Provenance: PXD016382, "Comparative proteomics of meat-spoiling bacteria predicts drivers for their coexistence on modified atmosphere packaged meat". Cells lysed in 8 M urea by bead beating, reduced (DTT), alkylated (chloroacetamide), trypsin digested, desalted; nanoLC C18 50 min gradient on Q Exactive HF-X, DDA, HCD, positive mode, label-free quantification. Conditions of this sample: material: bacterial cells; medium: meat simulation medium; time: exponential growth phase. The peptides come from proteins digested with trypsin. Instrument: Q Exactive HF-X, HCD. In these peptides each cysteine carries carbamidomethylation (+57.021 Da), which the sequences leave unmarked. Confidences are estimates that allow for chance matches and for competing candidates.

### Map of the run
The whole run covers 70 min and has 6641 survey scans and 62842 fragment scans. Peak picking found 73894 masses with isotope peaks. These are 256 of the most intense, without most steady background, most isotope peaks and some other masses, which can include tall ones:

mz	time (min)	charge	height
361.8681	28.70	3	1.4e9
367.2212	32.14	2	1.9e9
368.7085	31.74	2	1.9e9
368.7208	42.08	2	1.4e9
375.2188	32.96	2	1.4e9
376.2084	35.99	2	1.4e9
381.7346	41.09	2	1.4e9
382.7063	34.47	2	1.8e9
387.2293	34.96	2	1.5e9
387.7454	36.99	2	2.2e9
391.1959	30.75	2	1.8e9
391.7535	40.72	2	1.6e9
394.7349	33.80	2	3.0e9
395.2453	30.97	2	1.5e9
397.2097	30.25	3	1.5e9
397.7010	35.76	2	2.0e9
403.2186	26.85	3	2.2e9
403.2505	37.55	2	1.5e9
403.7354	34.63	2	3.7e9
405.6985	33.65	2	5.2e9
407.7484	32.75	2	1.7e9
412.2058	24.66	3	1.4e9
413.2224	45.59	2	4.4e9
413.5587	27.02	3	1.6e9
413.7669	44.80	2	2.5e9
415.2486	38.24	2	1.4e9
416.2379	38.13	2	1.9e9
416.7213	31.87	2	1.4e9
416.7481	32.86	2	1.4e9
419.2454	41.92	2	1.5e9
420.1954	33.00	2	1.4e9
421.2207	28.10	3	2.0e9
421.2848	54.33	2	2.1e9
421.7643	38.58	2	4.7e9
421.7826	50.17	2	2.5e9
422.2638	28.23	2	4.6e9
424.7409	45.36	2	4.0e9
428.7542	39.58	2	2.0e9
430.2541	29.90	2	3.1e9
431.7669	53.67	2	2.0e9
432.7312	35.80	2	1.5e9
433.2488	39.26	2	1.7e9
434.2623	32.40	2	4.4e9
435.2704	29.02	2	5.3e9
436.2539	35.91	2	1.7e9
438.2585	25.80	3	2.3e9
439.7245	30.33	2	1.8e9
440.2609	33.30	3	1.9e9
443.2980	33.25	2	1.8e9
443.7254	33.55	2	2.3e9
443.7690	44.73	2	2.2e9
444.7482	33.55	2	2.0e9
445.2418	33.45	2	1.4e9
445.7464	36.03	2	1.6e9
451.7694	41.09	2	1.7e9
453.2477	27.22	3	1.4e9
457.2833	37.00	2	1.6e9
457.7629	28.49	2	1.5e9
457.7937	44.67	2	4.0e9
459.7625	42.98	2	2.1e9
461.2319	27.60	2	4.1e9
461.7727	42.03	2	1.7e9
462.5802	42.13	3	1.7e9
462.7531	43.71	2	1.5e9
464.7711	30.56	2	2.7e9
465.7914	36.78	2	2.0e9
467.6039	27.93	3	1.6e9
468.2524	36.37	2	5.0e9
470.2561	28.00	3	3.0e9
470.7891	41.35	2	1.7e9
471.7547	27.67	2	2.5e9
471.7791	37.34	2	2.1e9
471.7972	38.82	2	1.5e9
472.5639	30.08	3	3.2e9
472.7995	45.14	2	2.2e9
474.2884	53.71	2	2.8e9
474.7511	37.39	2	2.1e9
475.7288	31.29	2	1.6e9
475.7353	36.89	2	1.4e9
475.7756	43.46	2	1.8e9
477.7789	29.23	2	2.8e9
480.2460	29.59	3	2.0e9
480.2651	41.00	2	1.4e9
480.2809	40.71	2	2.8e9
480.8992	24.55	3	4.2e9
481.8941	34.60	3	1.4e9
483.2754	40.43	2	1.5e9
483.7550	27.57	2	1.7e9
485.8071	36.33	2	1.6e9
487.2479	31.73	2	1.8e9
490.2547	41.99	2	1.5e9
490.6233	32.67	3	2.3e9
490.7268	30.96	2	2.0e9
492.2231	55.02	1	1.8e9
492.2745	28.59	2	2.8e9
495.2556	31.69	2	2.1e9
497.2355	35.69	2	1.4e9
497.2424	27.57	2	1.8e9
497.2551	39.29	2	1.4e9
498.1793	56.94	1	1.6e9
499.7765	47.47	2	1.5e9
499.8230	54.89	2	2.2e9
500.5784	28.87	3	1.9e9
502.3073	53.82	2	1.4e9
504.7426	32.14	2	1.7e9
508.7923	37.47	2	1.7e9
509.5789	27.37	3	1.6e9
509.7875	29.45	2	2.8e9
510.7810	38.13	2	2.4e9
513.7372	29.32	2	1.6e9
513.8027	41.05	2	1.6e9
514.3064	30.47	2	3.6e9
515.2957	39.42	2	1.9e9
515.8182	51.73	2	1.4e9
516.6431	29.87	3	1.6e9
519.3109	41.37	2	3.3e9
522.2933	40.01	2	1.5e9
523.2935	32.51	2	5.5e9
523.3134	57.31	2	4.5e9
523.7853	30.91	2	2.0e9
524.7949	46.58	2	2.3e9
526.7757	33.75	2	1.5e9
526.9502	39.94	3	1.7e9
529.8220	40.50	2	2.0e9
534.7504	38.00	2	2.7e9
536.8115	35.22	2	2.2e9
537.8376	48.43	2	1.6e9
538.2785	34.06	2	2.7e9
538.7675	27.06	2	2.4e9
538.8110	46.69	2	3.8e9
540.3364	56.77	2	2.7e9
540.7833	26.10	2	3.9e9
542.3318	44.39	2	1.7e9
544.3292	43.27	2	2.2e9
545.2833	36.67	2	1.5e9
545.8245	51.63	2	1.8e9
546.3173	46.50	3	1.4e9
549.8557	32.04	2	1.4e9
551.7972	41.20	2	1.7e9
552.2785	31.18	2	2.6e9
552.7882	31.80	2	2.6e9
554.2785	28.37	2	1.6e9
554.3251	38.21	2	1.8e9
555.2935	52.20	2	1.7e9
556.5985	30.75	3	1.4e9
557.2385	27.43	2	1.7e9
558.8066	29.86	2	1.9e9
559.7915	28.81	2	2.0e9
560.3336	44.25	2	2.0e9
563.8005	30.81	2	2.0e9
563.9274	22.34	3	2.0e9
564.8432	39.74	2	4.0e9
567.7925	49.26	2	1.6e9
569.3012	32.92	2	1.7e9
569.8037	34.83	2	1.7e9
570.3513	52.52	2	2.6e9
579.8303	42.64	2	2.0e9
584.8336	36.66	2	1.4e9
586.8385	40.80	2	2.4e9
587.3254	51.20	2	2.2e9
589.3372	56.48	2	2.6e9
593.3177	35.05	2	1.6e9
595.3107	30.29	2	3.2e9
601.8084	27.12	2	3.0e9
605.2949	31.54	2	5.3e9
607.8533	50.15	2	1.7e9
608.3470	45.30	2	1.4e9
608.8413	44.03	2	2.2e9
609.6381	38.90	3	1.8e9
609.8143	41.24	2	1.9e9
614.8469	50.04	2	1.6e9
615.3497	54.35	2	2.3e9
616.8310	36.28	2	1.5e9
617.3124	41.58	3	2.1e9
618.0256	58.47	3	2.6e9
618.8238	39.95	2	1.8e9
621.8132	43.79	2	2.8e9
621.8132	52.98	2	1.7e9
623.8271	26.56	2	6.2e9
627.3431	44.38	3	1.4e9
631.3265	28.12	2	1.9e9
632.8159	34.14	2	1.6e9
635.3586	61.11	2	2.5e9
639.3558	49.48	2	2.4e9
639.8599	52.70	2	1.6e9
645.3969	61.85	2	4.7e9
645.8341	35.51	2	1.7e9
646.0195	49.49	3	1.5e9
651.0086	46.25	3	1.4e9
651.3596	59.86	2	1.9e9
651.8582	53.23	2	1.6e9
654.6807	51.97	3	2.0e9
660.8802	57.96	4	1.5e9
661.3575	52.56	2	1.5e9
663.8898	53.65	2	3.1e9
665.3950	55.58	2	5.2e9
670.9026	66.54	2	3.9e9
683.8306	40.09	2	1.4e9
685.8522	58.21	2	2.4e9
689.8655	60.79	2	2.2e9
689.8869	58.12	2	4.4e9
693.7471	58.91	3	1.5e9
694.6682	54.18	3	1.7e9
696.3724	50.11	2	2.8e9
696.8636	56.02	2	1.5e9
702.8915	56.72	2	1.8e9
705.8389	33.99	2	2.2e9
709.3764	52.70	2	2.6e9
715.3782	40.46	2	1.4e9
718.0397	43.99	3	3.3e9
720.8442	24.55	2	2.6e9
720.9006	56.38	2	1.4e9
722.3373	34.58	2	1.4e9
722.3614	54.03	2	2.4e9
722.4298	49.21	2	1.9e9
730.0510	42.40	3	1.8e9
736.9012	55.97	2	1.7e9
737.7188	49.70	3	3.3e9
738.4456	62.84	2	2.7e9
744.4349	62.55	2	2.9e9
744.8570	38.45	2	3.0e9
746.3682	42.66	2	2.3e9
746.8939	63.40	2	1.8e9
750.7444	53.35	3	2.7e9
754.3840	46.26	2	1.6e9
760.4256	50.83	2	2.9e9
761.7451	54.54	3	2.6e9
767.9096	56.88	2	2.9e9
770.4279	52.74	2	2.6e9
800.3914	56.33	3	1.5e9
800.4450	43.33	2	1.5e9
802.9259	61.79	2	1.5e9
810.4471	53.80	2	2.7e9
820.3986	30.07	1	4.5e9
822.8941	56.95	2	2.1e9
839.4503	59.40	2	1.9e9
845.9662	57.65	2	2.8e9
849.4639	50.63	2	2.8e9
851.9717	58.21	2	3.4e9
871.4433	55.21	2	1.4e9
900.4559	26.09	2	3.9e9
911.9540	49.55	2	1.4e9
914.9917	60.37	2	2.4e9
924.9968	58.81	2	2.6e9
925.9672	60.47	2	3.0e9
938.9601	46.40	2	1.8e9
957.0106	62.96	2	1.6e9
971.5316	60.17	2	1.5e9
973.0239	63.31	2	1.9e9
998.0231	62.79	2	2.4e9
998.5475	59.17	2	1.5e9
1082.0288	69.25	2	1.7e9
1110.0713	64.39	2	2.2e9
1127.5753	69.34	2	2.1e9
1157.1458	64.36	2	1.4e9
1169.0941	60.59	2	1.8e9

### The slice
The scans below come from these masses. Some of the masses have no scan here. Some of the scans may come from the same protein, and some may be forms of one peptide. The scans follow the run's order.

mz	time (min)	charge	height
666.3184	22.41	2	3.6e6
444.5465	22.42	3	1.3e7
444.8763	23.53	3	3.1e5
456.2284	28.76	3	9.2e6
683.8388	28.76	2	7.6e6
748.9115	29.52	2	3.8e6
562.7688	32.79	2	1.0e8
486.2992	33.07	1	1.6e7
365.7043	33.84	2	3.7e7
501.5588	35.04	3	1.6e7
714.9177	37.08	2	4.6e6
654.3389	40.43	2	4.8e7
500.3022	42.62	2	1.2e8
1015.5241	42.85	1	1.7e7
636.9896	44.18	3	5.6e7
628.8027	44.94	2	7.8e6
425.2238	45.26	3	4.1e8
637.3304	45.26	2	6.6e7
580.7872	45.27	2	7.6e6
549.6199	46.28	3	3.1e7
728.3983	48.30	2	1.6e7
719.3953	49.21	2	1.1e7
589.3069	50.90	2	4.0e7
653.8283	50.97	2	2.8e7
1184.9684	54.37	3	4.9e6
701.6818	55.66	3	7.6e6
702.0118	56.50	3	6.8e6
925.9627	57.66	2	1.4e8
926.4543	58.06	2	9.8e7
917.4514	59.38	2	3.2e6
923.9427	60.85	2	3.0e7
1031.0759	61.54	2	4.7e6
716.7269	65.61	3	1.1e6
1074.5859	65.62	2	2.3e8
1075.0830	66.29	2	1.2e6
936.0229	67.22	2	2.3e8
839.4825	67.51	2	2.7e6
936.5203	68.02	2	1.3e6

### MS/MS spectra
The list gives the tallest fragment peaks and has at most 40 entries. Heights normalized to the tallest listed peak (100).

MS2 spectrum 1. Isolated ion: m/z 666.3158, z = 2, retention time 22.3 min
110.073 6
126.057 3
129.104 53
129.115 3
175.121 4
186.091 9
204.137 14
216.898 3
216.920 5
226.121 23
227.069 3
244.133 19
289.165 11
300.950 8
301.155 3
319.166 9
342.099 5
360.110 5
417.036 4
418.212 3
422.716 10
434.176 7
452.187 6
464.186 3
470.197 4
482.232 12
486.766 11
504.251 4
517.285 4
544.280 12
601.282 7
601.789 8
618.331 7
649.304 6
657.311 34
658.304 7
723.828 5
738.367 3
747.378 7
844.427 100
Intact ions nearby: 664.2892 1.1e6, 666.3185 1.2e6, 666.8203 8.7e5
Interpretation: EDDKPETVENR - 0.99
Fragment matches: {"129.115": "imm R", "175.121": "y1", "227.069": "b2-H2O", "244.133": "int(DK)", "289.165": "y2", "301.155": "y5-NH3^2+", "342.099": "b3-H2O", "360.110": "b3", "418.212": "y3", "422.716": "y7^2+", "470.197": "b4-H2O", "486.766": "y8^2+", "517.285": "y4", "544.280": "y9^2+", "601.789": "y10^2+", "618.331": "y5", "657.311": "precursor-H2O^2+", "747.378": "y6", "844.427": "y7"}

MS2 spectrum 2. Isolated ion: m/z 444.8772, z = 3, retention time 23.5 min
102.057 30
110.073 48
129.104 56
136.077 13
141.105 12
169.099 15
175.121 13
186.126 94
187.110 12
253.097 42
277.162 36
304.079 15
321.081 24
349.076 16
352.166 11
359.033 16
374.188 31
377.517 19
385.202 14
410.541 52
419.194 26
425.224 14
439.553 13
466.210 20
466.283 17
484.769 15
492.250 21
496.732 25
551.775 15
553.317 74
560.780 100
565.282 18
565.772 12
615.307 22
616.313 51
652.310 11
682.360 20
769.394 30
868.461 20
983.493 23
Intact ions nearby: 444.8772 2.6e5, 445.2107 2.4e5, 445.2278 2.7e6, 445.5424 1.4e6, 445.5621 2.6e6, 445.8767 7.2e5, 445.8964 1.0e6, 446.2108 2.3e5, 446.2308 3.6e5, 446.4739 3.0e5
Interpretation: unassigned

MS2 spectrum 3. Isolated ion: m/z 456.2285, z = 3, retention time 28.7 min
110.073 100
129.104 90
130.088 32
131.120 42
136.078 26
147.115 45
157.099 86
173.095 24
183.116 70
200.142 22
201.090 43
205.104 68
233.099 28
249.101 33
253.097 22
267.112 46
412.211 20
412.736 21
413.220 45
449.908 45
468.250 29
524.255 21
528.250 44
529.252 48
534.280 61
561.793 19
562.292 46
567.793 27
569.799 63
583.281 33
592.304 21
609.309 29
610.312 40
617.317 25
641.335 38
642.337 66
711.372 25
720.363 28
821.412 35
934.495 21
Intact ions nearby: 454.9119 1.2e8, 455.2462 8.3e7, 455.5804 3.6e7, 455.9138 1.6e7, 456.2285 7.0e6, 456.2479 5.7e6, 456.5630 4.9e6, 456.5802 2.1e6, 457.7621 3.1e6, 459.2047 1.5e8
Interpretation: TMAELTSDEKNK - 0.90
Fragment matches: {"129.104": "y1-H2O", "130.088": "y1-NH3", "147.115": "y1", "205.104": "a2", "233.099": "b2", "567.793": "y10^2+", "720.363": "y6", "821.412": "y7", "934.495": "y8"}
Likely also present: LQHETILDHEK, 3+, precursor 454.91. Ions: y3 413.220, y4 528.250, b5 609.309, y5 641.335

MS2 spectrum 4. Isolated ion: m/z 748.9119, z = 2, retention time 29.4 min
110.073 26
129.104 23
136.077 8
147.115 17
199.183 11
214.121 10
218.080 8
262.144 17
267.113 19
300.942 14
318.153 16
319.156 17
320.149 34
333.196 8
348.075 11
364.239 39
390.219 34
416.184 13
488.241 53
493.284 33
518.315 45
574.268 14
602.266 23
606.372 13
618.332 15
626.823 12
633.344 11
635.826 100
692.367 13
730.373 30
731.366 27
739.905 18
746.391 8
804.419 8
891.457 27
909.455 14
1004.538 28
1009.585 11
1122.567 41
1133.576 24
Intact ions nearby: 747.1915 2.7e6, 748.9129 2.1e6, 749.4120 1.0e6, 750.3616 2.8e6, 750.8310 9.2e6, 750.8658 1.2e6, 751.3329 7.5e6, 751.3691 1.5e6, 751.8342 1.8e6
Interpretation: LLHELSSTKPEDK - 0.99
Fragment matches: {"110.073": "imm H", "129.104": "y1-H2O", "147.115": "y1", "199.183": "a2", "262.144": "y2", "267.113": "int(HE)", "364.239": "b3", "488.241": "y4", "493.284": "b4", "606.372": "b5", "626.823": "y11-H2O^2+", "635.826": "y11^2+", "692.367": "y12^2+", "739.905": "precursor-H2O^2+", "804.419": "y7", "891.457": "y8", "1004.538": "y9", "1009.585": "b9", "1133.576": "y10"}

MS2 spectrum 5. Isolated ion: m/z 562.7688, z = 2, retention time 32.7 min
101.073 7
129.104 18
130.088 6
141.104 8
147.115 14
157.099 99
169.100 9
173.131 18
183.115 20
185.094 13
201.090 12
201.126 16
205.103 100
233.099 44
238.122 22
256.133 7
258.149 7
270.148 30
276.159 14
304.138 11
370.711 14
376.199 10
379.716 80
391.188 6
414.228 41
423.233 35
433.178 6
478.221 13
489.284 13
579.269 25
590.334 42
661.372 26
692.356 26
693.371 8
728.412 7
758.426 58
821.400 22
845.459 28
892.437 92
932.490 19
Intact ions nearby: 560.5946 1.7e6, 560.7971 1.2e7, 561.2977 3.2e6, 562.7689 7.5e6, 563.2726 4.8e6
Relative to scan 3, this peptide measures about 242.14 Da lighter. The peaks in common include scan 3's b2 and y1. Moved by the same mass: scan 3's y6 to 478.221 (y4 here), y7 to 579.269 (y5 here), y8 to 692.356 (y6 here).
Interpretation: TMAELTSDEK - 0.99
Fragment matches: {"129.104": "y1-H2O", "130.088": "y1-NH3", "147.115": "y1", "205.103": "a2", "233.099": "b2", "258.149": "y2-H2O", "276.159": "y2", "304.138": "b3", "391.188": "y3", "433.178": "b4", "478.221": "y4", "579.269": "y5", "692.356": "y6", "821.400": "y7", "892.437": "y8"}

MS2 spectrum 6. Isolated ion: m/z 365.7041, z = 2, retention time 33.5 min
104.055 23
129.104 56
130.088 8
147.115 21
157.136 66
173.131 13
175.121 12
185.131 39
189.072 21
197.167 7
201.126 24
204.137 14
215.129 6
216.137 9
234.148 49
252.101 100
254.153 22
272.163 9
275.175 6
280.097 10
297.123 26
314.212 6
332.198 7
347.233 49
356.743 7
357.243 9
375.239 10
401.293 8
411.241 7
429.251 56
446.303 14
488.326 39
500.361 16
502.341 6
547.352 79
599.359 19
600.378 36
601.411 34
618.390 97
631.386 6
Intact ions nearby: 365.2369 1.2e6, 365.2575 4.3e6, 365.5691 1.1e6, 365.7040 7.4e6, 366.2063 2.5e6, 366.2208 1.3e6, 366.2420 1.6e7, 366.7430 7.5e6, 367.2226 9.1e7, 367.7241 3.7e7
Interpretation: MGLPGAGK - 0.99
Fragment matches: {"104.055": "imm M", "129.104": "y1-H2O", "130.088": "y1-NH3", "147.115": "y1", "189.072": "b2", "204.137": "y2", "215.129": "y5^2+", "275.175": "y3", "332.198": "y4", "429.251": "y5", "599.359": "y7"}

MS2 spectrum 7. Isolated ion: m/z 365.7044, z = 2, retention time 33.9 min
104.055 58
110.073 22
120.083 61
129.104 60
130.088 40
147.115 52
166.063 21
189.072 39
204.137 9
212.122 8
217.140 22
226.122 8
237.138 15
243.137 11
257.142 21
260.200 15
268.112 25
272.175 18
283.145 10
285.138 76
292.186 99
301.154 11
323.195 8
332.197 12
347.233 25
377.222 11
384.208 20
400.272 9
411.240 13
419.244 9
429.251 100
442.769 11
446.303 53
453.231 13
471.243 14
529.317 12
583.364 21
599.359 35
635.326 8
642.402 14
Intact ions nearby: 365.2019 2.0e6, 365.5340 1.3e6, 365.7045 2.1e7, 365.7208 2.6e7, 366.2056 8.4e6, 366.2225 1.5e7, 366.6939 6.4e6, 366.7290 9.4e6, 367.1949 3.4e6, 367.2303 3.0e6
Same precursor as scan 6 and at about the same time. Shared peaks include scan 6's b2, y1, y2, y4, y5 and y7.
Interpretation: MGLPGAGK - 0.99
Fragment matches: {"104.055": "imm M", "129.104": "y1-H2O", "130.088": "y1-NH3", "147.115": "y1", "189.072": "b2", "204.137": "y2", "226.122": "int(PGA)", "283.145": "int(PGAG)", "332.197": "y4", "429.251": "y5", "599.359": "y7"}

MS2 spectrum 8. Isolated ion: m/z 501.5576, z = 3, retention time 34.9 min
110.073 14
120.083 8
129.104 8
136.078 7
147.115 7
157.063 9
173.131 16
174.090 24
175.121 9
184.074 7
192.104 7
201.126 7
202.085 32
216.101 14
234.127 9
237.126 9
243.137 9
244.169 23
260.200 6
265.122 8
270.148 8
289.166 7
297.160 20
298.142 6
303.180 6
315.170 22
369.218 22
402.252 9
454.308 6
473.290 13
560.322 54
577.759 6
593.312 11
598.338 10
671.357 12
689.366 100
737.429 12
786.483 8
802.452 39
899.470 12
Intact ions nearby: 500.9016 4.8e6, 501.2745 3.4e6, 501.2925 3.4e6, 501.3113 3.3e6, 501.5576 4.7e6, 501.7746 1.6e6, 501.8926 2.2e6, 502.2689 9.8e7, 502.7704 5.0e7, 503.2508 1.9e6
Interpretation: none found

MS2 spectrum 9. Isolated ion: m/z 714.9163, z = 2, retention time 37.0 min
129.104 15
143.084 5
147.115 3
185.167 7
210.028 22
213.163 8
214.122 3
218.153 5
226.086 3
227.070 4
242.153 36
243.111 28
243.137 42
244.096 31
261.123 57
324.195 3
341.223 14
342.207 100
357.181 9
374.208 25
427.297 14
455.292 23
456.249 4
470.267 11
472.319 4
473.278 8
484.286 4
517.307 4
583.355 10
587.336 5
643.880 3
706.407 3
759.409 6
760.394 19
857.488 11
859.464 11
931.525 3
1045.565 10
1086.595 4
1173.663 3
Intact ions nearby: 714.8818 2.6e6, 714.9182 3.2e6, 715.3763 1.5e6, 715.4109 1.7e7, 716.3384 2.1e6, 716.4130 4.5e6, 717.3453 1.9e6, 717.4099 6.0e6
Interpretation: AAIKNETALGLEAK - 0.99
Fragment matches: {"129.104": "y1-H2O", "143.084": "b2", "147.115": "y1", "218.153": "y2", "242.153": "int(ALG)", "517.307": "y5", "587.336": "y11^2+", "643.880": "y12^2+", "706.407": "precursor-NH3^2+", "931.525": "y9", "1045.565": "y10", "1173.663": "y11"}

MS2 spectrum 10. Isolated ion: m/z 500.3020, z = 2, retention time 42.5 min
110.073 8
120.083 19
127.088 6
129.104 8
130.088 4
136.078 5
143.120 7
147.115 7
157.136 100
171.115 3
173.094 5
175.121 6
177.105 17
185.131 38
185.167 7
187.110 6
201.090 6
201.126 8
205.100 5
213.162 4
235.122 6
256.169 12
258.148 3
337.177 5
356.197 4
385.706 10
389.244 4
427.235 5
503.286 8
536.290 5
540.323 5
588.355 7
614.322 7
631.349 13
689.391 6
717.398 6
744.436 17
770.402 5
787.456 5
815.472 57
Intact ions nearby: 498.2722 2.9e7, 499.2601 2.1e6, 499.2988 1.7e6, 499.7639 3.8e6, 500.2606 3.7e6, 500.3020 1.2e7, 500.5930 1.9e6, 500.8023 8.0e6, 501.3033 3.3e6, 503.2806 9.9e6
Interpretation: AIALQNLEK - 0.99
Fragment matches: {"129.104": "y1-H2O", "130.088": "y1-NH3", "147.115": "y1", "157.136": "a2", "185.131": "b2", "256.169": "b3", "258.148": "y2-H2O", "356.197": "int(LQN)", "389.244": "y3", "427.235": "int(ALQN)", "503.286": "y4", "614.322": "y5-NH3", "631.349": "y5", "744.436": "y6", "815.472": "y7"}

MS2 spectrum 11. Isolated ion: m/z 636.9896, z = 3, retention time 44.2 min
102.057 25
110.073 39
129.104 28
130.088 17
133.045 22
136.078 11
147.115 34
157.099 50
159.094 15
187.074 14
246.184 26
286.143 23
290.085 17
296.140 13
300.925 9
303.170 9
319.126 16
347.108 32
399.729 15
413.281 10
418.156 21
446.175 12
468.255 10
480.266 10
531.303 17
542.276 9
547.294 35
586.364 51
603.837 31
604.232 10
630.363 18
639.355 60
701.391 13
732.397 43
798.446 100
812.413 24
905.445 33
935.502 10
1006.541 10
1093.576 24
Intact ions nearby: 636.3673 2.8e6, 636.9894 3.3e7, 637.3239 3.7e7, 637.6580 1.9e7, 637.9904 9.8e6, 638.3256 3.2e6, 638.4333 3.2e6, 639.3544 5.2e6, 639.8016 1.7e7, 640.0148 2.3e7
Interpretation: unidentified

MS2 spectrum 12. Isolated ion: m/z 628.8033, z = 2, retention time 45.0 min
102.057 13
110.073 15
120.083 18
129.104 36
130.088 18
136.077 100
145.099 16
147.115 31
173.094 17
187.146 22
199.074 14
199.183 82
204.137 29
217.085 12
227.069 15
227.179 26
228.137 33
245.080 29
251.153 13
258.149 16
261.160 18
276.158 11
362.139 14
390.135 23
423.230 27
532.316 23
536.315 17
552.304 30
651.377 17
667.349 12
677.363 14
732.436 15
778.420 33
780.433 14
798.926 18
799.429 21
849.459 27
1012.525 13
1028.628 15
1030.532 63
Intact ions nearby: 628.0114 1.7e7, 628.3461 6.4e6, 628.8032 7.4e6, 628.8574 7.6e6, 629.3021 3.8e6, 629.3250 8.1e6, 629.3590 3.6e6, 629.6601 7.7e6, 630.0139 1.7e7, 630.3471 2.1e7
Interpretation: EDYANQLFEK - 0.99
Fragment matches: {"102.057": "a1", "120.083": "imm F", "129.104": "y1-H2O", "130.088": "y1-NH3", "136.077": "imm Y", "147.115": "y1", "217.085": "a2", "227.069": "b2-H2O", "245.080": "b2", "258.149": "y2-H2O", "276.158": "y2", "390.135": "b3-H2O", "423.230": "y3", "536.315": "y4", "778.420": "y6", "849.459": "y7", "1012.525": "y8"}

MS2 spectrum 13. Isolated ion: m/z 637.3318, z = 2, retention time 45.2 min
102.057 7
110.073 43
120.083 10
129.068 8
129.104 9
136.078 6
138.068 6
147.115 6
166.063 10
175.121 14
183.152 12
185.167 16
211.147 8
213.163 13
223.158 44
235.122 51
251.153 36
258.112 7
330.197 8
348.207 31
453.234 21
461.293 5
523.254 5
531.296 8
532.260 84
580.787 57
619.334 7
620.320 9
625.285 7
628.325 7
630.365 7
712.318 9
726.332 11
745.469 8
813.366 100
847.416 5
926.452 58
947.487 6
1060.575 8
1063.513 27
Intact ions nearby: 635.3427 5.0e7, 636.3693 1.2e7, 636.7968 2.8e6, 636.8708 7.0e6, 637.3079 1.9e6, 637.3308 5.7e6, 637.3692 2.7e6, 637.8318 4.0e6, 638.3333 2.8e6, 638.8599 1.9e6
Interpretation: IPHISTGDMFR - 0.99
Fragment matches: {"110.073": "imm H", "120.083": "imm F", "175.121": "y1", "183.152": "a2", "211.147": "b2", "223.158": "int(HI-CO)", "235.122": "int(PH)", "251.153": "int(HI)", "330.197": "b3-H2O", "348.207": "b3", "453.234": "y3", "461.293": "b4", "523.254": "y9-H2O^2+", "532.260": "y9^2+", "580.787": "y10^2+", "625.285": "y5", "628.325": "precursor-H2O^2+", "726.332": "y6", "813.366": "y7", "926.452": "y8", "1063.513": "y9"}

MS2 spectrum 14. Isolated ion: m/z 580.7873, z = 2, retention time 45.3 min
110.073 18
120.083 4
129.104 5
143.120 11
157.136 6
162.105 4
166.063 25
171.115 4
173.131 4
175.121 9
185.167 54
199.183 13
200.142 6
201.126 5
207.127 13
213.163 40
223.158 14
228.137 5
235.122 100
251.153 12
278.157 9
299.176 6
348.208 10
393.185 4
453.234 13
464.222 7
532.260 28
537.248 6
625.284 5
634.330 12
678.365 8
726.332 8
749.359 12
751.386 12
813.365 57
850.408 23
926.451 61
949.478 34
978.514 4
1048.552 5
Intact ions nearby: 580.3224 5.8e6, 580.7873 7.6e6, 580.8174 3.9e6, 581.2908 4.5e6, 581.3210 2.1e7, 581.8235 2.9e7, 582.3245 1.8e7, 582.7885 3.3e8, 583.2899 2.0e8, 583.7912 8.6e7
Relative to scan 13, this peptide measures about 113.09 Da lighter. The two peak together, so the shorter may have broken off the longer in the ion source. The peaks in common include scan 13's y1, y3, y5, y6, y7, y8 and y9^2+. Shifted by that mass: scan 13's b3 to 235.122 (b2 here), b4 to 348.208 (b3 here).
Interpretation: PHISTGDMFR - 0.99
Fragment matches: {"110.073": "imm H", "120.083": "imm F", "173.131": "int(IS-CO)", "175.121": "y1", "201.126": "int(IS)", "207.127": "a2", "223.158": "int(HI-CO)", "235.122": "b2", "251.153": "int(HI)", "348.208": "b3", "453.234": "y3", "532.260": "y9^2+", "625.284": "y5", "726.332": "y6", "813.365": "y7", "926.451": "y8"}

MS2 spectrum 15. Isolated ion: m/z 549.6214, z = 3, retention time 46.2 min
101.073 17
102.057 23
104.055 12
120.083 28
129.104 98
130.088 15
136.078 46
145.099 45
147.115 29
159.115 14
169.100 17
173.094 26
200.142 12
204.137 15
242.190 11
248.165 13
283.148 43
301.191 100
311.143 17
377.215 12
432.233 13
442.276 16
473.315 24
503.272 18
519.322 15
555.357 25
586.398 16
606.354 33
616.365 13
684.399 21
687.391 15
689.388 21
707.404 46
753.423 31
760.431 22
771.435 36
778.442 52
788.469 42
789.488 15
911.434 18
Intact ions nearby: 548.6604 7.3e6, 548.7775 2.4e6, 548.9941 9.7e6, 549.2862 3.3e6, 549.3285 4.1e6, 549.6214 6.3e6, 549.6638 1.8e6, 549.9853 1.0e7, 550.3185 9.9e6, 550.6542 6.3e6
Interpretation: TAQFHCTLALAMPGK isolated at M+1 - 0.99
Fragment matches: {"101.073": "imm Q", "104.055": "imm M", "120.083": "imm F", "129.104": "y1-H2O", "130.088": "y1-NH3", "145.099": "a2", "147.115": "y1", "173.094": "b2", "204.137": "y2", "301.191": "y3", "432.233": "y4", "503.272": "y5", "687.391": "y7"}

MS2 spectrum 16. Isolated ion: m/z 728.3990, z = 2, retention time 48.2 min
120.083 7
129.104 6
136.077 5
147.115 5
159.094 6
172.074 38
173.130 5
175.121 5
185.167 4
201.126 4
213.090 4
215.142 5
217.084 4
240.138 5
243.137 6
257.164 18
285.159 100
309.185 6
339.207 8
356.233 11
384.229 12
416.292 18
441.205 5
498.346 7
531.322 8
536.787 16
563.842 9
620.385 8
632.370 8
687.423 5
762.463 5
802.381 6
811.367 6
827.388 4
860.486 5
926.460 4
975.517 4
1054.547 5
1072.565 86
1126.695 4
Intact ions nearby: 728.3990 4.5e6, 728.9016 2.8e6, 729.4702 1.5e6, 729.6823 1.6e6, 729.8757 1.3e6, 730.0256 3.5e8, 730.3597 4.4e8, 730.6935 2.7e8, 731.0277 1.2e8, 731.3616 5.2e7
Interpretation: GNLVPDEVTN[Deamidated]GIVK - 0.99
Fragment matches: {"129.104": "y1-H2O", "147.115": "y1", "172.074": "b2", "173.130": "int(VT-CO)", "201.126": "int(VT)", "213.090": "int(PD)", "217.084": "int(TN[Deamidated])", "257.164": "a3", "285.159": "b3", "356.233": "a4", "384.229": "b4", "416.292": "y4", "441.205": "int(VPDE)", "531.322": "y5", "536.787": "y10^2+", "632.370": "y6", "860.486": "y8", "975.517": "y9", "1054.547": "y10-H2O", "1072.565": "y10"}

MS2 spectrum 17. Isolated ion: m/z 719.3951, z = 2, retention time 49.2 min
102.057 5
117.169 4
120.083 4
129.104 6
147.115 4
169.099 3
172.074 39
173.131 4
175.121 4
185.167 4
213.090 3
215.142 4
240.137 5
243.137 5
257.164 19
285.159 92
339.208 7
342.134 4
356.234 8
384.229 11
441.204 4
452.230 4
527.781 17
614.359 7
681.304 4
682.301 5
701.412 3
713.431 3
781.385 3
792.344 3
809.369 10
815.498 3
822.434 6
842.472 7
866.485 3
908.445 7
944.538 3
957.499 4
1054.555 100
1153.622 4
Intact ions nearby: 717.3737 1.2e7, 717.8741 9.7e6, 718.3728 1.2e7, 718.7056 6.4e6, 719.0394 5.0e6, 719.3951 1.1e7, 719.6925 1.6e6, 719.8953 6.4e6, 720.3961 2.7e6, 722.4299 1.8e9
Relative to scan 16, this peptide measures about 18.01 Da lighter. The peaks in common include that scan's b2, b3, b4 and y1. Moved by the same mass, divided by the ion's charge: that scan's y6 to 614.359, y8 to 842.472, y9 to 957.499, y10 to 1054.555, y10^2+ to 527.781.
Interpretation: GNLVPDEVTN[Ammonia-loss]GIVK - 0.65
Fragment matches: {"102.057": "imm E", "129.104": "y1-H2O", "147.115": "y1", "172.074": "b2", "213.090": "int(PD)", "257.164": "a3", "285.159": "b3", "342.134": "int(PDE)", "356.234": "a4", "384.229": "b4", "441.204": "int(VPDE)", "527.781": "y10^2+", "614.359": "y6", "713.431": "y7", "842.472": "y8", "908.445": "b9-NH3", "957.499": "y9", "1054.555": "y10", "1153.622": "y11"}

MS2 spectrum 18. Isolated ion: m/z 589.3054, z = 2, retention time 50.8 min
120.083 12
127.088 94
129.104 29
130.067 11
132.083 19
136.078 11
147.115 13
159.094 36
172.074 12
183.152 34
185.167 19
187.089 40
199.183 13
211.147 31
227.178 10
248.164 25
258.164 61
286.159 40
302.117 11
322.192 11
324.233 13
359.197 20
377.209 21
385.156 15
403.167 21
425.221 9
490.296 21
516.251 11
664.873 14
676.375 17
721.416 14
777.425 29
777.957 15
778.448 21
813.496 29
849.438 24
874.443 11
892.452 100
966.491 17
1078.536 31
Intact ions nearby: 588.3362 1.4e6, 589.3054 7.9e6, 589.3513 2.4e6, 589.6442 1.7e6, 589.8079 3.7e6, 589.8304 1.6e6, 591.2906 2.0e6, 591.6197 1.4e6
Interpretation: VWDTWIETK - 0.99
Fragment matches: {"129.104": "y1-H2O", "147.115": "y1", "159.094": "imm W", "248.164": "y2", "258.164": "a2", "286.159": "b2", "302.117": "int(WD)", "359.197": "y3-H2O", "377.209": "y3", "385.156": "int(WDT-H2O)", "403.167": "int(WDT)", "490.296": "y4", "516.251": "int(DTWI)", "676.375": "y5", "777.425": "y6", "874.443": "y7-H2O", "892.452": "y7", "1078.536": "y8"}

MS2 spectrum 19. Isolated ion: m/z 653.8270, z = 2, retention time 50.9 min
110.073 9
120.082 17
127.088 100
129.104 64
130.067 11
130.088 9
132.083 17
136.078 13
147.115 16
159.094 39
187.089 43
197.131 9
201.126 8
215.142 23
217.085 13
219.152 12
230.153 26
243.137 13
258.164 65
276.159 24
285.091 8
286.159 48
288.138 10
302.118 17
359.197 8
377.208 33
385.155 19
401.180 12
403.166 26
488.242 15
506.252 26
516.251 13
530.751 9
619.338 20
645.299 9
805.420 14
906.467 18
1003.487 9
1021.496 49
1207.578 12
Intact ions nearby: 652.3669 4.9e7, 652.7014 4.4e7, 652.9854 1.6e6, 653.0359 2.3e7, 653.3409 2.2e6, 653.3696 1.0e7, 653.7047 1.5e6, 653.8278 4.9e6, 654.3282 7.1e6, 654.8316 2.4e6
Compared with scan 18, this peptide measures about 129.04 Da heavier. Recurring here: that scan's b2. Moved by the same mass: scan 18's y1 to 276.159 (y2 here), y2 to 377.208 (y3 here), y3 to 506.252 (y4 here), y4 to 619.338 (y5 here), y5 to 805.420 (y6 here).
Interpretation: VWDTWIETKE - 0.99
Fragment matches: {"159.094": "imm W", "215.142": "int(IE-CO)", "217.085": "int(DT)", "230.153": "int(TK)", "243.137": "int(IE)", "258.164": "a2", "276.159": "y2", "286.159": "b2", "288.138": "int(TW)", "302.118": "int(WD)", "359.197": "y3-H2O", "377.208": "y3", "385.155": "int(WDT-H2O)", "403.166": "int(WDT)", "488.242": "y4-H2O", "506.252": "y4", "516.251": "int(DTWI)", "619.338": "y5", "805.420": "y6", "906.467": "y7", "1003.487": "y8-H2O", "1021.496": "y8", "1207.578": "y9"}

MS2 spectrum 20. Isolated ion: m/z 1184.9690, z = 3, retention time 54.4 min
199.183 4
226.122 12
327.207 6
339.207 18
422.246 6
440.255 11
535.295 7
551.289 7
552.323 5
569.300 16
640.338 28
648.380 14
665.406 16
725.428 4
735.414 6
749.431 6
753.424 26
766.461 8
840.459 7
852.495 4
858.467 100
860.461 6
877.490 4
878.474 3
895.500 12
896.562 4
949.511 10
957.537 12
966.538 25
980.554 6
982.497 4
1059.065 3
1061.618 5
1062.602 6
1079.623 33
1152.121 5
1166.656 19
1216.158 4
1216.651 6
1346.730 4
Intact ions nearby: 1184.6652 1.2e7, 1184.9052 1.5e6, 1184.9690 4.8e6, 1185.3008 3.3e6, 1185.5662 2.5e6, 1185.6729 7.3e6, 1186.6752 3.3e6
Interpretation: ILSSTTEQFIQSVNNNYQQTTEKPQIAVAAVK isolated at M+2 - 0.45
Fragment matches: {"199.183": "a2", "896.562": "y9", "1059.065": "y19^2+", "1152.121": "y21^2+"}

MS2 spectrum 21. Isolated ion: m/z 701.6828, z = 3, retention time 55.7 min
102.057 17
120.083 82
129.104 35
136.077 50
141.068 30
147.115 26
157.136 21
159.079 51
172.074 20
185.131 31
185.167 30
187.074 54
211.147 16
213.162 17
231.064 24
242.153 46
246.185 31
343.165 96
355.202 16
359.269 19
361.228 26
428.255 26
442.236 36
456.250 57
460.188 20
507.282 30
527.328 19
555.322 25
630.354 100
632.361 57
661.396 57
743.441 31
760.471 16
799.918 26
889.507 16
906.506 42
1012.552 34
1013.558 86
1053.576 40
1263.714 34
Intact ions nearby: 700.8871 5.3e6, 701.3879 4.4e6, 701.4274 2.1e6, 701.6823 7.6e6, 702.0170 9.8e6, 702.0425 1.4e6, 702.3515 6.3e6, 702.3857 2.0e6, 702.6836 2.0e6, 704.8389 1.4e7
Interpretation: GENGFGYDPLFYLPEKEK - 0.90
Fragment matches: {"102.057": "imm E", "120.083": "imm F", "129.104": "y1-H2O", "136.077": "imm Y", "147.115": "y1", "159.079": "a2", "187.074": "b2", "355.202": "int(PEK)", "630.354": "y5", "632.361": "y10^2+", "743.441": "y6", "799.918": "y13^2+", "906.506": "y7", "1053.576": "y8", "1263.714": "y10"}

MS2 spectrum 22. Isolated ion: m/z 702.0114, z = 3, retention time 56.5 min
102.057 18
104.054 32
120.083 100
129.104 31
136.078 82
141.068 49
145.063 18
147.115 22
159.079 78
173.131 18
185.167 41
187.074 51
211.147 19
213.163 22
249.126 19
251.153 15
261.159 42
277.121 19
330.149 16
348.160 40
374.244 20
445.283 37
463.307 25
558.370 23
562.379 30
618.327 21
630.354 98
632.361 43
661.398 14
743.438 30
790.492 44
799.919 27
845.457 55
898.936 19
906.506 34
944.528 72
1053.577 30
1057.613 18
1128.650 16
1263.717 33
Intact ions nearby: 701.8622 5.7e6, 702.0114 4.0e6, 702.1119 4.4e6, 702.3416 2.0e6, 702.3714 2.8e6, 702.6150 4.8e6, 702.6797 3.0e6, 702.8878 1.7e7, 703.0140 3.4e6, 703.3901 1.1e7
Compared with scan 21, the neutral mass is about 0.99 Da heavier. Shared peaks include that scan's y1, y5, y6, y7, y8, y10, y10^2+ and y13^2+.
Interpretation: GEN[Deamidated]GFGYDPLFYLPEKEK - 0.85
Fragment matches: {"102.057": "imm E", "120.083": "imm F", "129.104": "y1-H2O", "136.078": "imm Y", "147.115": "y1", "159.079": "a2", "187.074": "b2", "211.147": "int(PL)", "630.354": "y5", "632.361": "y10^2+", "743.438": "y6", "799.919": "y13^2+", "906.506": "y7", "1053.577": "y8", "1263.717": "y10"}

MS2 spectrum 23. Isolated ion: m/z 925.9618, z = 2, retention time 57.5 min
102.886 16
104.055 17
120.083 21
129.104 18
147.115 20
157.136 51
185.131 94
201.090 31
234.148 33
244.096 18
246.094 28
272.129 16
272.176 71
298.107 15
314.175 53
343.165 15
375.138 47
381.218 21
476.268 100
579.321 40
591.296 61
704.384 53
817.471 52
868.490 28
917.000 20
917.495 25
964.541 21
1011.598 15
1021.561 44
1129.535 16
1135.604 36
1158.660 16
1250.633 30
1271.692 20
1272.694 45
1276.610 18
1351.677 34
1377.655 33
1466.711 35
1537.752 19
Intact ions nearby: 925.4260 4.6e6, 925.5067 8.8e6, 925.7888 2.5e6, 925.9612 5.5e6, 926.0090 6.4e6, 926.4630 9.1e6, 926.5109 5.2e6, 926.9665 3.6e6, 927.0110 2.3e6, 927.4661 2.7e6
Interpretation: LAEADTDNGFLLDGFPR - 0.99
Fragment matches: {"120.083": "imm F", "157.136": "a2", "185.131": "b2", "201.090": "int(AE)", "272.129": "int(AEA)", "272.176": "y2", "314.175": "b3", "476.268": "y4", "591.296": "y5", "704.384": "y6", "817.471": "y7", "964.541": "y8", "1021.561": "y9", "1129.535": "b11-H2O", "1135.604": "y10", "1250.633": "y11", "1351.677": "y12", "1466.711": "y13", "1537.752": "y14"}

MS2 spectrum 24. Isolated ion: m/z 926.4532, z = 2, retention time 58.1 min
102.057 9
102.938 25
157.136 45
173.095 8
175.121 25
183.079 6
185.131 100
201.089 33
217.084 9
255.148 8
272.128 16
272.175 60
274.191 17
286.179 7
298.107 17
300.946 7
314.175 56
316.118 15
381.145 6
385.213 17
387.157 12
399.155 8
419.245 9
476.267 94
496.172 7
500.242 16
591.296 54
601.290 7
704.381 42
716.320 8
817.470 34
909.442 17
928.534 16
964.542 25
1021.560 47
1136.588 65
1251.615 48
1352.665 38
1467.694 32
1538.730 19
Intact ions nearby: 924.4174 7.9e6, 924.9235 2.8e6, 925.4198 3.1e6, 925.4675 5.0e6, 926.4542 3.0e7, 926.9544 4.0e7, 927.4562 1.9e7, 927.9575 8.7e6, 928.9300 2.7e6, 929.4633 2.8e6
Relative to scan 23, this peptide measures about 0.98 Da heavier. The peaks in common include scan 23's b3, y2, y4, y5, y6, y7, y8 and y9. Moved by the same mass: scan 23's y10 to 1136.588, y11 to 1251.615, y12 to 1352.665, y13 to 1467.694, y14 to 1538.730.
Interpretation: LAEADTDN[Deamidated]GFLLDGFPR - 0.99
Fragment matches: {"102.057": "imm E", "157.136": "a2", "173.095": "int(AE-CO)", "175.121": "y1", "183.079": "int(AE-H2O)", "185.131": "b2", "201.089": "int(AE)", "217.084": "int(DT)", "255.148": "y2-NH3", "272.128": "int(AEA)", "272.175": "y2", "286.179": "a3", "298.107": "int(EAD-H2O)", "314.175": "b3", "316.118": "int(EAD)", "385.213": "b4", "387.157": "int(AEAD)", "419.245": "y3", "476.267": "y4", "500.242": "b5", "591.296": "y5", "601.290": "b6", "704.381": "y6", "716.320": "b7", "817.470": "y7", "964.542": "y8", "1021.560": "y9", "1136.588": "y10", "1251.615": "y11", "1352.665": "y12", "1467.694": "y13", "1538.730": "y14"}

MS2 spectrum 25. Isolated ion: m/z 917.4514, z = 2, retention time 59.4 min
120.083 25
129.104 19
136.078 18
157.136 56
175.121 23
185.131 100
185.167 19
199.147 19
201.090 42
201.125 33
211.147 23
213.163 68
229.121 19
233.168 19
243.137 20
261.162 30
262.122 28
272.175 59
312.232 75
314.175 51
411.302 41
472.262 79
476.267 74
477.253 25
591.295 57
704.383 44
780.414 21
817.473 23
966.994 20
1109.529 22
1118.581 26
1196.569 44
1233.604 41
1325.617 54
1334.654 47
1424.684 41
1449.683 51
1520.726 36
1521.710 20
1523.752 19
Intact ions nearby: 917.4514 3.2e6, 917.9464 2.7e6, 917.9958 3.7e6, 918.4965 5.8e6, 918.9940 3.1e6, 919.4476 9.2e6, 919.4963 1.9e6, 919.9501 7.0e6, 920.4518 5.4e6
Compared with scan 23, this peptide measures about 17.02 Da lighter. The peaks in common include scan 23's b2, b3, y2, y4, y5, y6 and y7. Shifted by that mass: scan 23's y10 to 1118.581, y11 to 1233.604, y12 to 1334.654, y13 to 1449.683, y14 to 1520.726.
Interpretation: LAEADTDN[Ammonia-loss]GFLLDGFPR - 0.70
Fragment matches: {"120.083": "imm F", "157.136": "a2", "175.121": "y1", "185.131": "b2", "201.090": "int(AE)", "201.125": "int(LD-CO)", "229.121": "int(LD)", "233.168": "int(FL-CO)", "261.162": "int(FL)", "272.175": "y2", "314.175": "b3", "476.267": "y4", "591.295": "y5", "704.383": "y6", "817.473": "y7", "1118.581": "y10", "1233.604": "y11", "1334.654": "y12", "1449.683": "y13", "1520.726": "y14"}

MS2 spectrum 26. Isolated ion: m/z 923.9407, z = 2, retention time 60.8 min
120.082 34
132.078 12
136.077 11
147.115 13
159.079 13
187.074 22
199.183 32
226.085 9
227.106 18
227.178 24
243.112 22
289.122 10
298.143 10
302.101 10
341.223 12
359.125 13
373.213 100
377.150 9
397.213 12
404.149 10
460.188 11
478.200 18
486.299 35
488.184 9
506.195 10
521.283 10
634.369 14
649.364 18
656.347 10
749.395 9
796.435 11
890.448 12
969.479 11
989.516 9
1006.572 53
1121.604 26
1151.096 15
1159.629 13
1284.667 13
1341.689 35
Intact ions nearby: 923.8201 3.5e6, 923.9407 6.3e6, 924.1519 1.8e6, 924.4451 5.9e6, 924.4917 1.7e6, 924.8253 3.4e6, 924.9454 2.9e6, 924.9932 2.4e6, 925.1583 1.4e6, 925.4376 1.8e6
Against scan 22, this peptide measures about 257.15 Da lighter. Shared peaks include that scan's b2 and y1. Shifted by that mass: scan 22's y5 to 373.213 (y3 here), y6 to 486.299 (y4 here), y7 to 649.364 (y5 here), y8 to 796.435 (y6 here), y10 to 1006.572 (y8 here).
Interpretation: GEN[Deamidated]GFGYDPLFYLPEK - 0.99
Fragment matches: {"120.082": "imm F", "136.077": "imm Y", "147.115": "y1", "159.079": "a2", "187.074": "b2", "227.106": "int(PE)", "302.101": "b3", "359.125": "b4", "373.213": "y3", "377.150": "int(N[Deamidated]GFG)", "478.200": "a5", "486.299": "y4", "488.184": "b5-H2O", "506.195": "b5", "521.283": "int(PLFY)", "634.369": "int(PLFYL)", "649.364": "y5", "796.435": "y6", "1006.572": "y8", "1121.604": "y9", "1284.667": "y10", "1341.689": "y11"}

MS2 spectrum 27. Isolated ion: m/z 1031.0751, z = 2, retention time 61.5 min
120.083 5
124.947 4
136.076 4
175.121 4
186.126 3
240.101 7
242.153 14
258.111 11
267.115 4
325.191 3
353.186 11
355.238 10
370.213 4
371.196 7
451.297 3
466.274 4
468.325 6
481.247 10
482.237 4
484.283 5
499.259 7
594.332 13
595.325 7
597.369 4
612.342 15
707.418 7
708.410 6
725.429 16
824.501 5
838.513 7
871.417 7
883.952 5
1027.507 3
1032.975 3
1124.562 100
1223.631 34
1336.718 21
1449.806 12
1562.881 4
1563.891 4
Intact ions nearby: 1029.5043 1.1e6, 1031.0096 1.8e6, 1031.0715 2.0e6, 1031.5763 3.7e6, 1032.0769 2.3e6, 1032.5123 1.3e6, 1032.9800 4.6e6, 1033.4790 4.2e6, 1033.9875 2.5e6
Interpretation: EQIQLLIVPGVGFNSAGYR - 0.99
Fragment matches: {"120.083": "imm F", "136.076": "imm Y", "175.121": "y1", "240.101": "b2-H2O", "242.153": "int(QI)", "258.111": "b2", "353.186": "b3-H2O", "355.238": "int(IQL)", "370.213": "int(QIQ)", "371.196": "b3", "468.325": "int(IQLL)", "481.247": "b4-H2O", "499.259": "b4", "594.332": "b5-H2O", "612.342": "b5", "707.418": "b6-H2O", "725.429": "b6", "838.513": "b7", "871.417": "y8", "1027.507": "y10", "1124.562": "y11", "1223.631": "y12", "1336.718": "y13", "1449.806": "y14", "1562.881": "y15", "1563.891": "y15 iso1"}

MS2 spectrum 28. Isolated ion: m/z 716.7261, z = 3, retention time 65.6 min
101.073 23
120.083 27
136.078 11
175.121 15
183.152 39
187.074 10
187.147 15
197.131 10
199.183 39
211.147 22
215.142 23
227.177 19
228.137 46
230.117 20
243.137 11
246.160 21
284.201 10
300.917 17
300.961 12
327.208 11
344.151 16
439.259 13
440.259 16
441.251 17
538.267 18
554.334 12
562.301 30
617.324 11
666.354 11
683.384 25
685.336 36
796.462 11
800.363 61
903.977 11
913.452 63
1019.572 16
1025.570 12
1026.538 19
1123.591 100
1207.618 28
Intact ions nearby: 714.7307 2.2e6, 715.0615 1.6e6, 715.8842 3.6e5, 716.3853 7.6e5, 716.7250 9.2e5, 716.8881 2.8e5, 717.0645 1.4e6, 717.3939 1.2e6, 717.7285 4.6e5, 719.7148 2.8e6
Interpretation: INVNLELTQPLLDFYEAR - 0.99
Fragment matches: {"101.073": "imm Q", "120.083": "imm F", "136.078": "imm Y", "175.121": "y1", "183.152": "int(PL-CO)", "187.147": "int(LT-CO)", "197.131": "int(LT-H2O)", "199.183": "int(LL-CO)", "211.147": "int(PL)", "215.142": "int(LT)", "227.177": "int(LL)", "228.137": "b2", "230.117": "int(TQ)", "243.137": "int(LE)", "246.160": "y2", "327.208": "b3", "439.259": "int(PLLD)", "440.259": "int(LTQP)", "441.251": "b4", "538.267": "y4", "554.334": "b5", "562.301": "y9^2+", "617.324": "y10-H2O^2+", "666.354": "b6-NH3", "683.384": "b6", "685.336": "y5", "796.462": "b7", "800.363": "y6", "913.452": "y7", "1025.570": "b9", "1026.538": "y8", "1123.591": "y9"}

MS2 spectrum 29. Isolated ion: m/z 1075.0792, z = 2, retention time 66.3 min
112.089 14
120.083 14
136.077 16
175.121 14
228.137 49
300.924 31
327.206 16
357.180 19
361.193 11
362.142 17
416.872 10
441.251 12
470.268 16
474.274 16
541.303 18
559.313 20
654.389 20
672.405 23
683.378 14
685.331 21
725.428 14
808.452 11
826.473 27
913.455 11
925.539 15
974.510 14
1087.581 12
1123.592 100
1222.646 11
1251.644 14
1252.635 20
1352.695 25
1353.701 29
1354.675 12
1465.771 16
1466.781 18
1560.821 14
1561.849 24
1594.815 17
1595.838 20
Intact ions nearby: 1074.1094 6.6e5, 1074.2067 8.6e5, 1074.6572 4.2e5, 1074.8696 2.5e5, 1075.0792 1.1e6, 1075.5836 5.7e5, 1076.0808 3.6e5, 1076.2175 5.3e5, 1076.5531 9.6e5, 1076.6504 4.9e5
Interpretation: INVNLELTQPLLDFYEAR isolated at M+1 - 0.45; alternatively INVNLELTQ[Deamidated]PLLDFYEAR - 0.40
A deamidated peptide is hard to tell from a heavier isotope of the unmodified one.
Fragment matches (top candidate): {"112.089": "imm R-NH3", "120.083": "imm F", "136.077": "imm Y", "175.121": "y1", "228.137": "b2", "327.206": "b3", "357.180": "int(NLE)", "441.251": "b4", "470.268": "int(NLEL)", "683.378": "b6", "685.331": "y5", "913.455": "y7", "1123.592": "y9", "1251.644": "y10", "1352.695": "y11", "1353.701": "y11 iso1", "1465.771": "y12", "1466.781": "y12 iso1", "1594.815": "y13"}

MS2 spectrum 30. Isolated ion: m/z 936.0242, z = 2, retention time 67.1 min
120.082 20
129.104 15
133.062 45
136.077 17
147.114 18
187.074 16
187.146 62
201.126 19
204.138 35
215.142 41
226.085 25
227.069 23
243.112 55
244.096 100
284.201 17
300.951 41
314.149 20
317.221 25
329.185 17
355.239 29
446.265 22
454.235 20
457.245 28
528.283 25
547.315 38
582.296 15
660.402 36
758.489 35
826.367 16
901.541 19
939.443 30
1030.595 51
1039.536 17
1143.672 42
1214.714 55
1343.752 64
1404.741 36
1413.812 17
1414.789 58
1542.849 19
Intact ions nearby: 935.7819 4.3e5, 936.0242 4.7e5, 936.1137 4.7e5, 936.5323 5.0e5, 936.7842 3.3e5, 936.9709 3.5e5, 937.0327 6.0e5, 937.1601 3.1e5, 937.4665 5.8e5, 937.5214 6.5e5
Interpretation: TLNQAEALEQILTELGK - 0.99
Fragment matches: {"129.104": "y1-H2O", "147.114": "y1", "187.146": "a2", "204.138": "y2", "215.142": "b2", "243.112": "int(NQ)", "314.149": "int(NQA)", "317.221": "y3", "329.185": "b3", "355.239": "int(QIL)", "446.265": "y4", "457.245": "b4", "528.283": "b5", "547.315": "y5", "660.402": "y6", "901.541": "y8", "1030.595": "y9", "1143.672": "y10", "1214.714": "y11", "1343.752": "y12", "1414.789": "y13", "1542.849": "y14"}

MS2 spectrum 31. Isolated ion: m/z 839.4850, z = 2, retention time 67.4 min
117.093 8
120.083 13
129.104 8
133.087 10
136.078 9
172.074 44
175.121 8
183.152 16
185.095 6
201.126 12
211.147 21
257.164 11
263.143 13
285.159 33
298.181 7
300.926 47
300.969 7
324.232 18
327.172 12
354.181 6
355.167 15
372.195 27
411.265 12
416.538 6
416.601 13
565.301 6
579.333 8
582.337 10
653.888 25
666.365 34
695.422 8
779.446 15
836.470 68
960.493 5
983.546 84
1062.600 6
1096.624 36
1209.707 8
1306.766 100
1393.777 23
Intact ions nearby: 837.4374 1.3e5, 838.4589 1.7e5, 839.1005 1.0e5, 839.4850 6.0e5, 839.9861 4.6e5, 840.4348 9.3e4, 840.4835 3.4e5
Interpretation: GNISPLLFGLSSGIFR - 0.99
Fragment matches: {"120.083": "imm F", "172.074": "b2", "175.121": "y1", "183.152": "int(PL-CO)", "185.095": "int(SP)", "201.126": "int(IS)", "211.147": "int(PL)", "257.164": "a3", "285.159": "b3", "298.181": "int(ISP)", "324.232": "int(PLL)", "354.181": "b4-H2O", "355.167": "b4-NH3", "372.195": "b4", "411.265": "int(ISPL)", "565.301": "b6-NH3", "579.333": "y5", "582.337": "b6", "653.888": "y12^2+", "666.365": "y6", "695.422": "b7", "779.446": "y7", "836.470": "y8", "983.546": "y9", "1096.624": "y10", "1209.707": "y11", "1306.766": "y12", "1393.777": "y13"}

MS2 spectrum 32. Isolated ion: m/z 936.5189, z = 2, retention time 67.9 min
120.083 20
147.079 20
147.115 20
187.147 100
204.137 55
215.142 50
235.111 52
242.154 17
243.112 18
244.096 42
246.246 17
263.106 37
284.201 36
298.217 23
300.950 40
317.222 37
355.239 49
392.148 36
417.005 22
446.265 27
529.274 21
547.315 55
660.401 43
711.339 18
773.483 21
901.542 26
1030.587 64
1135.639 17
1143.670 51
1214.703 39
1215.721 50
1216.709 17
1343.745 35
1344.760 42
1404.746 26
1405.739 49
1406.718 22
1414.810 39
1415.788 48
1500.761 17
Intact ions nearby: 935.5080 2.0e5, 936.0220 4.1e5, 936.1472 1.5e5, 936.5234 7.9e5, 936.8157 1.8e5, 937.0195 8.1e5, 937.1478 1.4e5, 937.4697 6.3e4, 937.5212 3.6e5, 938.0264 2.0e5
Against scan 30, the neutral mass is about 0.99 Da heavier. The peaks in common include scan 30's y5, y6, y8, y9, y10, y11, y12 and y13. Shifted by that mass: that scan's b5 to 529.274.
Interpretation: TLN[Deamidated]QAEALEQILTELGK - 0.85; alternatively TLNQ[Deamidated]AEALEQILTELGK - 0.10
Too few site-determining ions to place the modification firmly.
Fragment matches (top candidate): {"147.115": "y1", "187.147": "a2", "204.137": "y2", "215.142": "b2", "242.154": "int(QI)", "244.096": "int(N[Deamidated]Q)", "317.222": "y3", "355.239": "int(QIL)", "446.265": "y4", "529.274": "b5", "547.315": "y5", "660.401": "y6", "711.339": "b7-H2O", "773.483": "y7", "901.542": "y8", "1030.587": "y9", "1143.670": "y10", "1214.703": "y11", "1343.745": "y12", "1414.810": "y13"}

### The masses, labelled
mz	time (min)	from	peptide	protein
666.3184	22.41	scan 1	EDDKPETVENR	adk
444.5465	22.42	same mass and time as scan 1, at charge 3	EDDKPETVENR	adk
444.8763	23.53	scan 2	unlabelled	-
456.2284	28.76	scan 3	TMAELTSDEKNK	rph
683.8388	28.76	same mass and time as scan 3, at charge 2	TMAELTSDEKNK	rph
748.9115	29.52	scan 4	LLHELSSTKPEDK	rph
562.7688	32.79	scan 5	TMAELTSDEK	rph
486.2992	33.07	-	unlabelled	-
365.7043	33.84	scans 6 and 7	MGLPGAGK	adk
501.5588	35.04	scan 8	unlabelled	-
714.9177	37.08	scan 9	AAIKNETALGLEAK	adk
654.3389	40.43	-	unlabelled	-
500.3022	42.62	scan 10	AIALQNLEK	rph
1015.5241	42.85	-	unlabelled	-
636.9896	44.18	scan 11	unlabelled	-
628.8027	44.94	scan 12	EDYANQLFEK	TPM domain-containing protein (A0AAW9K3P4)
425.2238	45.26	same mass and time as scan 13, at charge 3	IPHISTGDMFR	adk
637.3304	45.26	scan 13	IPHISTGDMFR	adk
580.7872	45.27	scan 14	PHISTGDMFR	adk
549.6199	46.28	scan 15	TAQFHCTLALAMPGK isolated at M+1	rph
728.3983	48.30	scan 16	GNLVPDEVTN[Deamidated]GIVK	adk
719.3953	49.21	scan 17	GNLVPDEVTN[Ammonia-loss]GIVK (uncertain)	adk, if the peptide is right
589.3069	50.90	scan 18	VWDTWIETK	rph
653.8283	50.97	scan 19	VWDTWIETKE	rph
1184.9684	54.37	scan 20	ILSSTTEQFIQSVNNNYQQTTEKPQIAVAAVK isolated at M+2 (only a guess)	TPM domain-containing protein (A0AAW9K3P4), if the peptide is right
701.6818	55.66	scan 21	GENGFGYDPLFYLPEKEK	rph
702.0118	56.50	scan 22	GEN[Deamidated]GFGYDPLFYLPEKEK	rph
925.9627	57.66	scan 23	LAEADTDNGFLLDGFPR	adk
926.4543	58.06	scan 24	LAEADTDN[Deamidated]GFLLDGFPR	adk
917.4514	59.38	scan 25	LAEADTDN[Ammonia-loss]GFLLDGFPR (uncertain)	adk, if the peptide is right
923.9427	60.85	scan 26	GEN[Deamidated]GFGYDPLFYLPEK	rph
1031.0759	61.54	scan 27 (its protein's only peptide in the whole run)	EQIQLLIVPGVGFNSAGYR	5-formyltetrahydrofolate cyclo-ligase (A0AAW9K3C9) (rests on one peptide)
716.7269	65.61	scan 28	INVNLELTQPLLDFYEAR	adk
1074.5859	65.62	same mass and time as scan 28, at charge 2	INVNLELTQPLLDFYEAR	adk
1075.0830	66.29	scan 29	INVNLELTQPLLDFYEAR isolated at M+1 (uncertain)	adk
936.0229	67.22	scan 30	TLNQAEALEQILTELGK	adk
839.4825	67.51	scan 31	GNISPLLFGLSSGIFR	TPM domain-containing protein (A0AAW9K3P4)
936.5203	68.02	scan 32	TLN[Deamidated]QAEALEQILTELGK (site uncertain)	adk

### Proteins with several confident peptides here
- Scans 1, 6, 7, 9, 13, 14, 16, 23, 24, 28, 29, 30 and 32: 9 peptides of Adenylate kinase (adk, A0AAW9JXV1). These scans cover residues 6-13, 26-50, 56-69, 72-105 and 162-190 of its 215 residues. Scans 17 and 25 may belong here too.
- Scans 3, 4, 5, 10, 15, 18, 19, 21, 22 and 26: 9 peptides of Multifunctional fusion protein (rph, A0AAW9JSX9). These scans cover residues 354-381, 400-429 and 434-452 of its 452 residues.
- Scans 12 and 31: 2 peptides of TPM domain-containing protein (RAK27_04940, A0AAW9K3P4). These scans cover residues 88-97 and 230-245 of its 277 residues. Scan 20 may belong here too.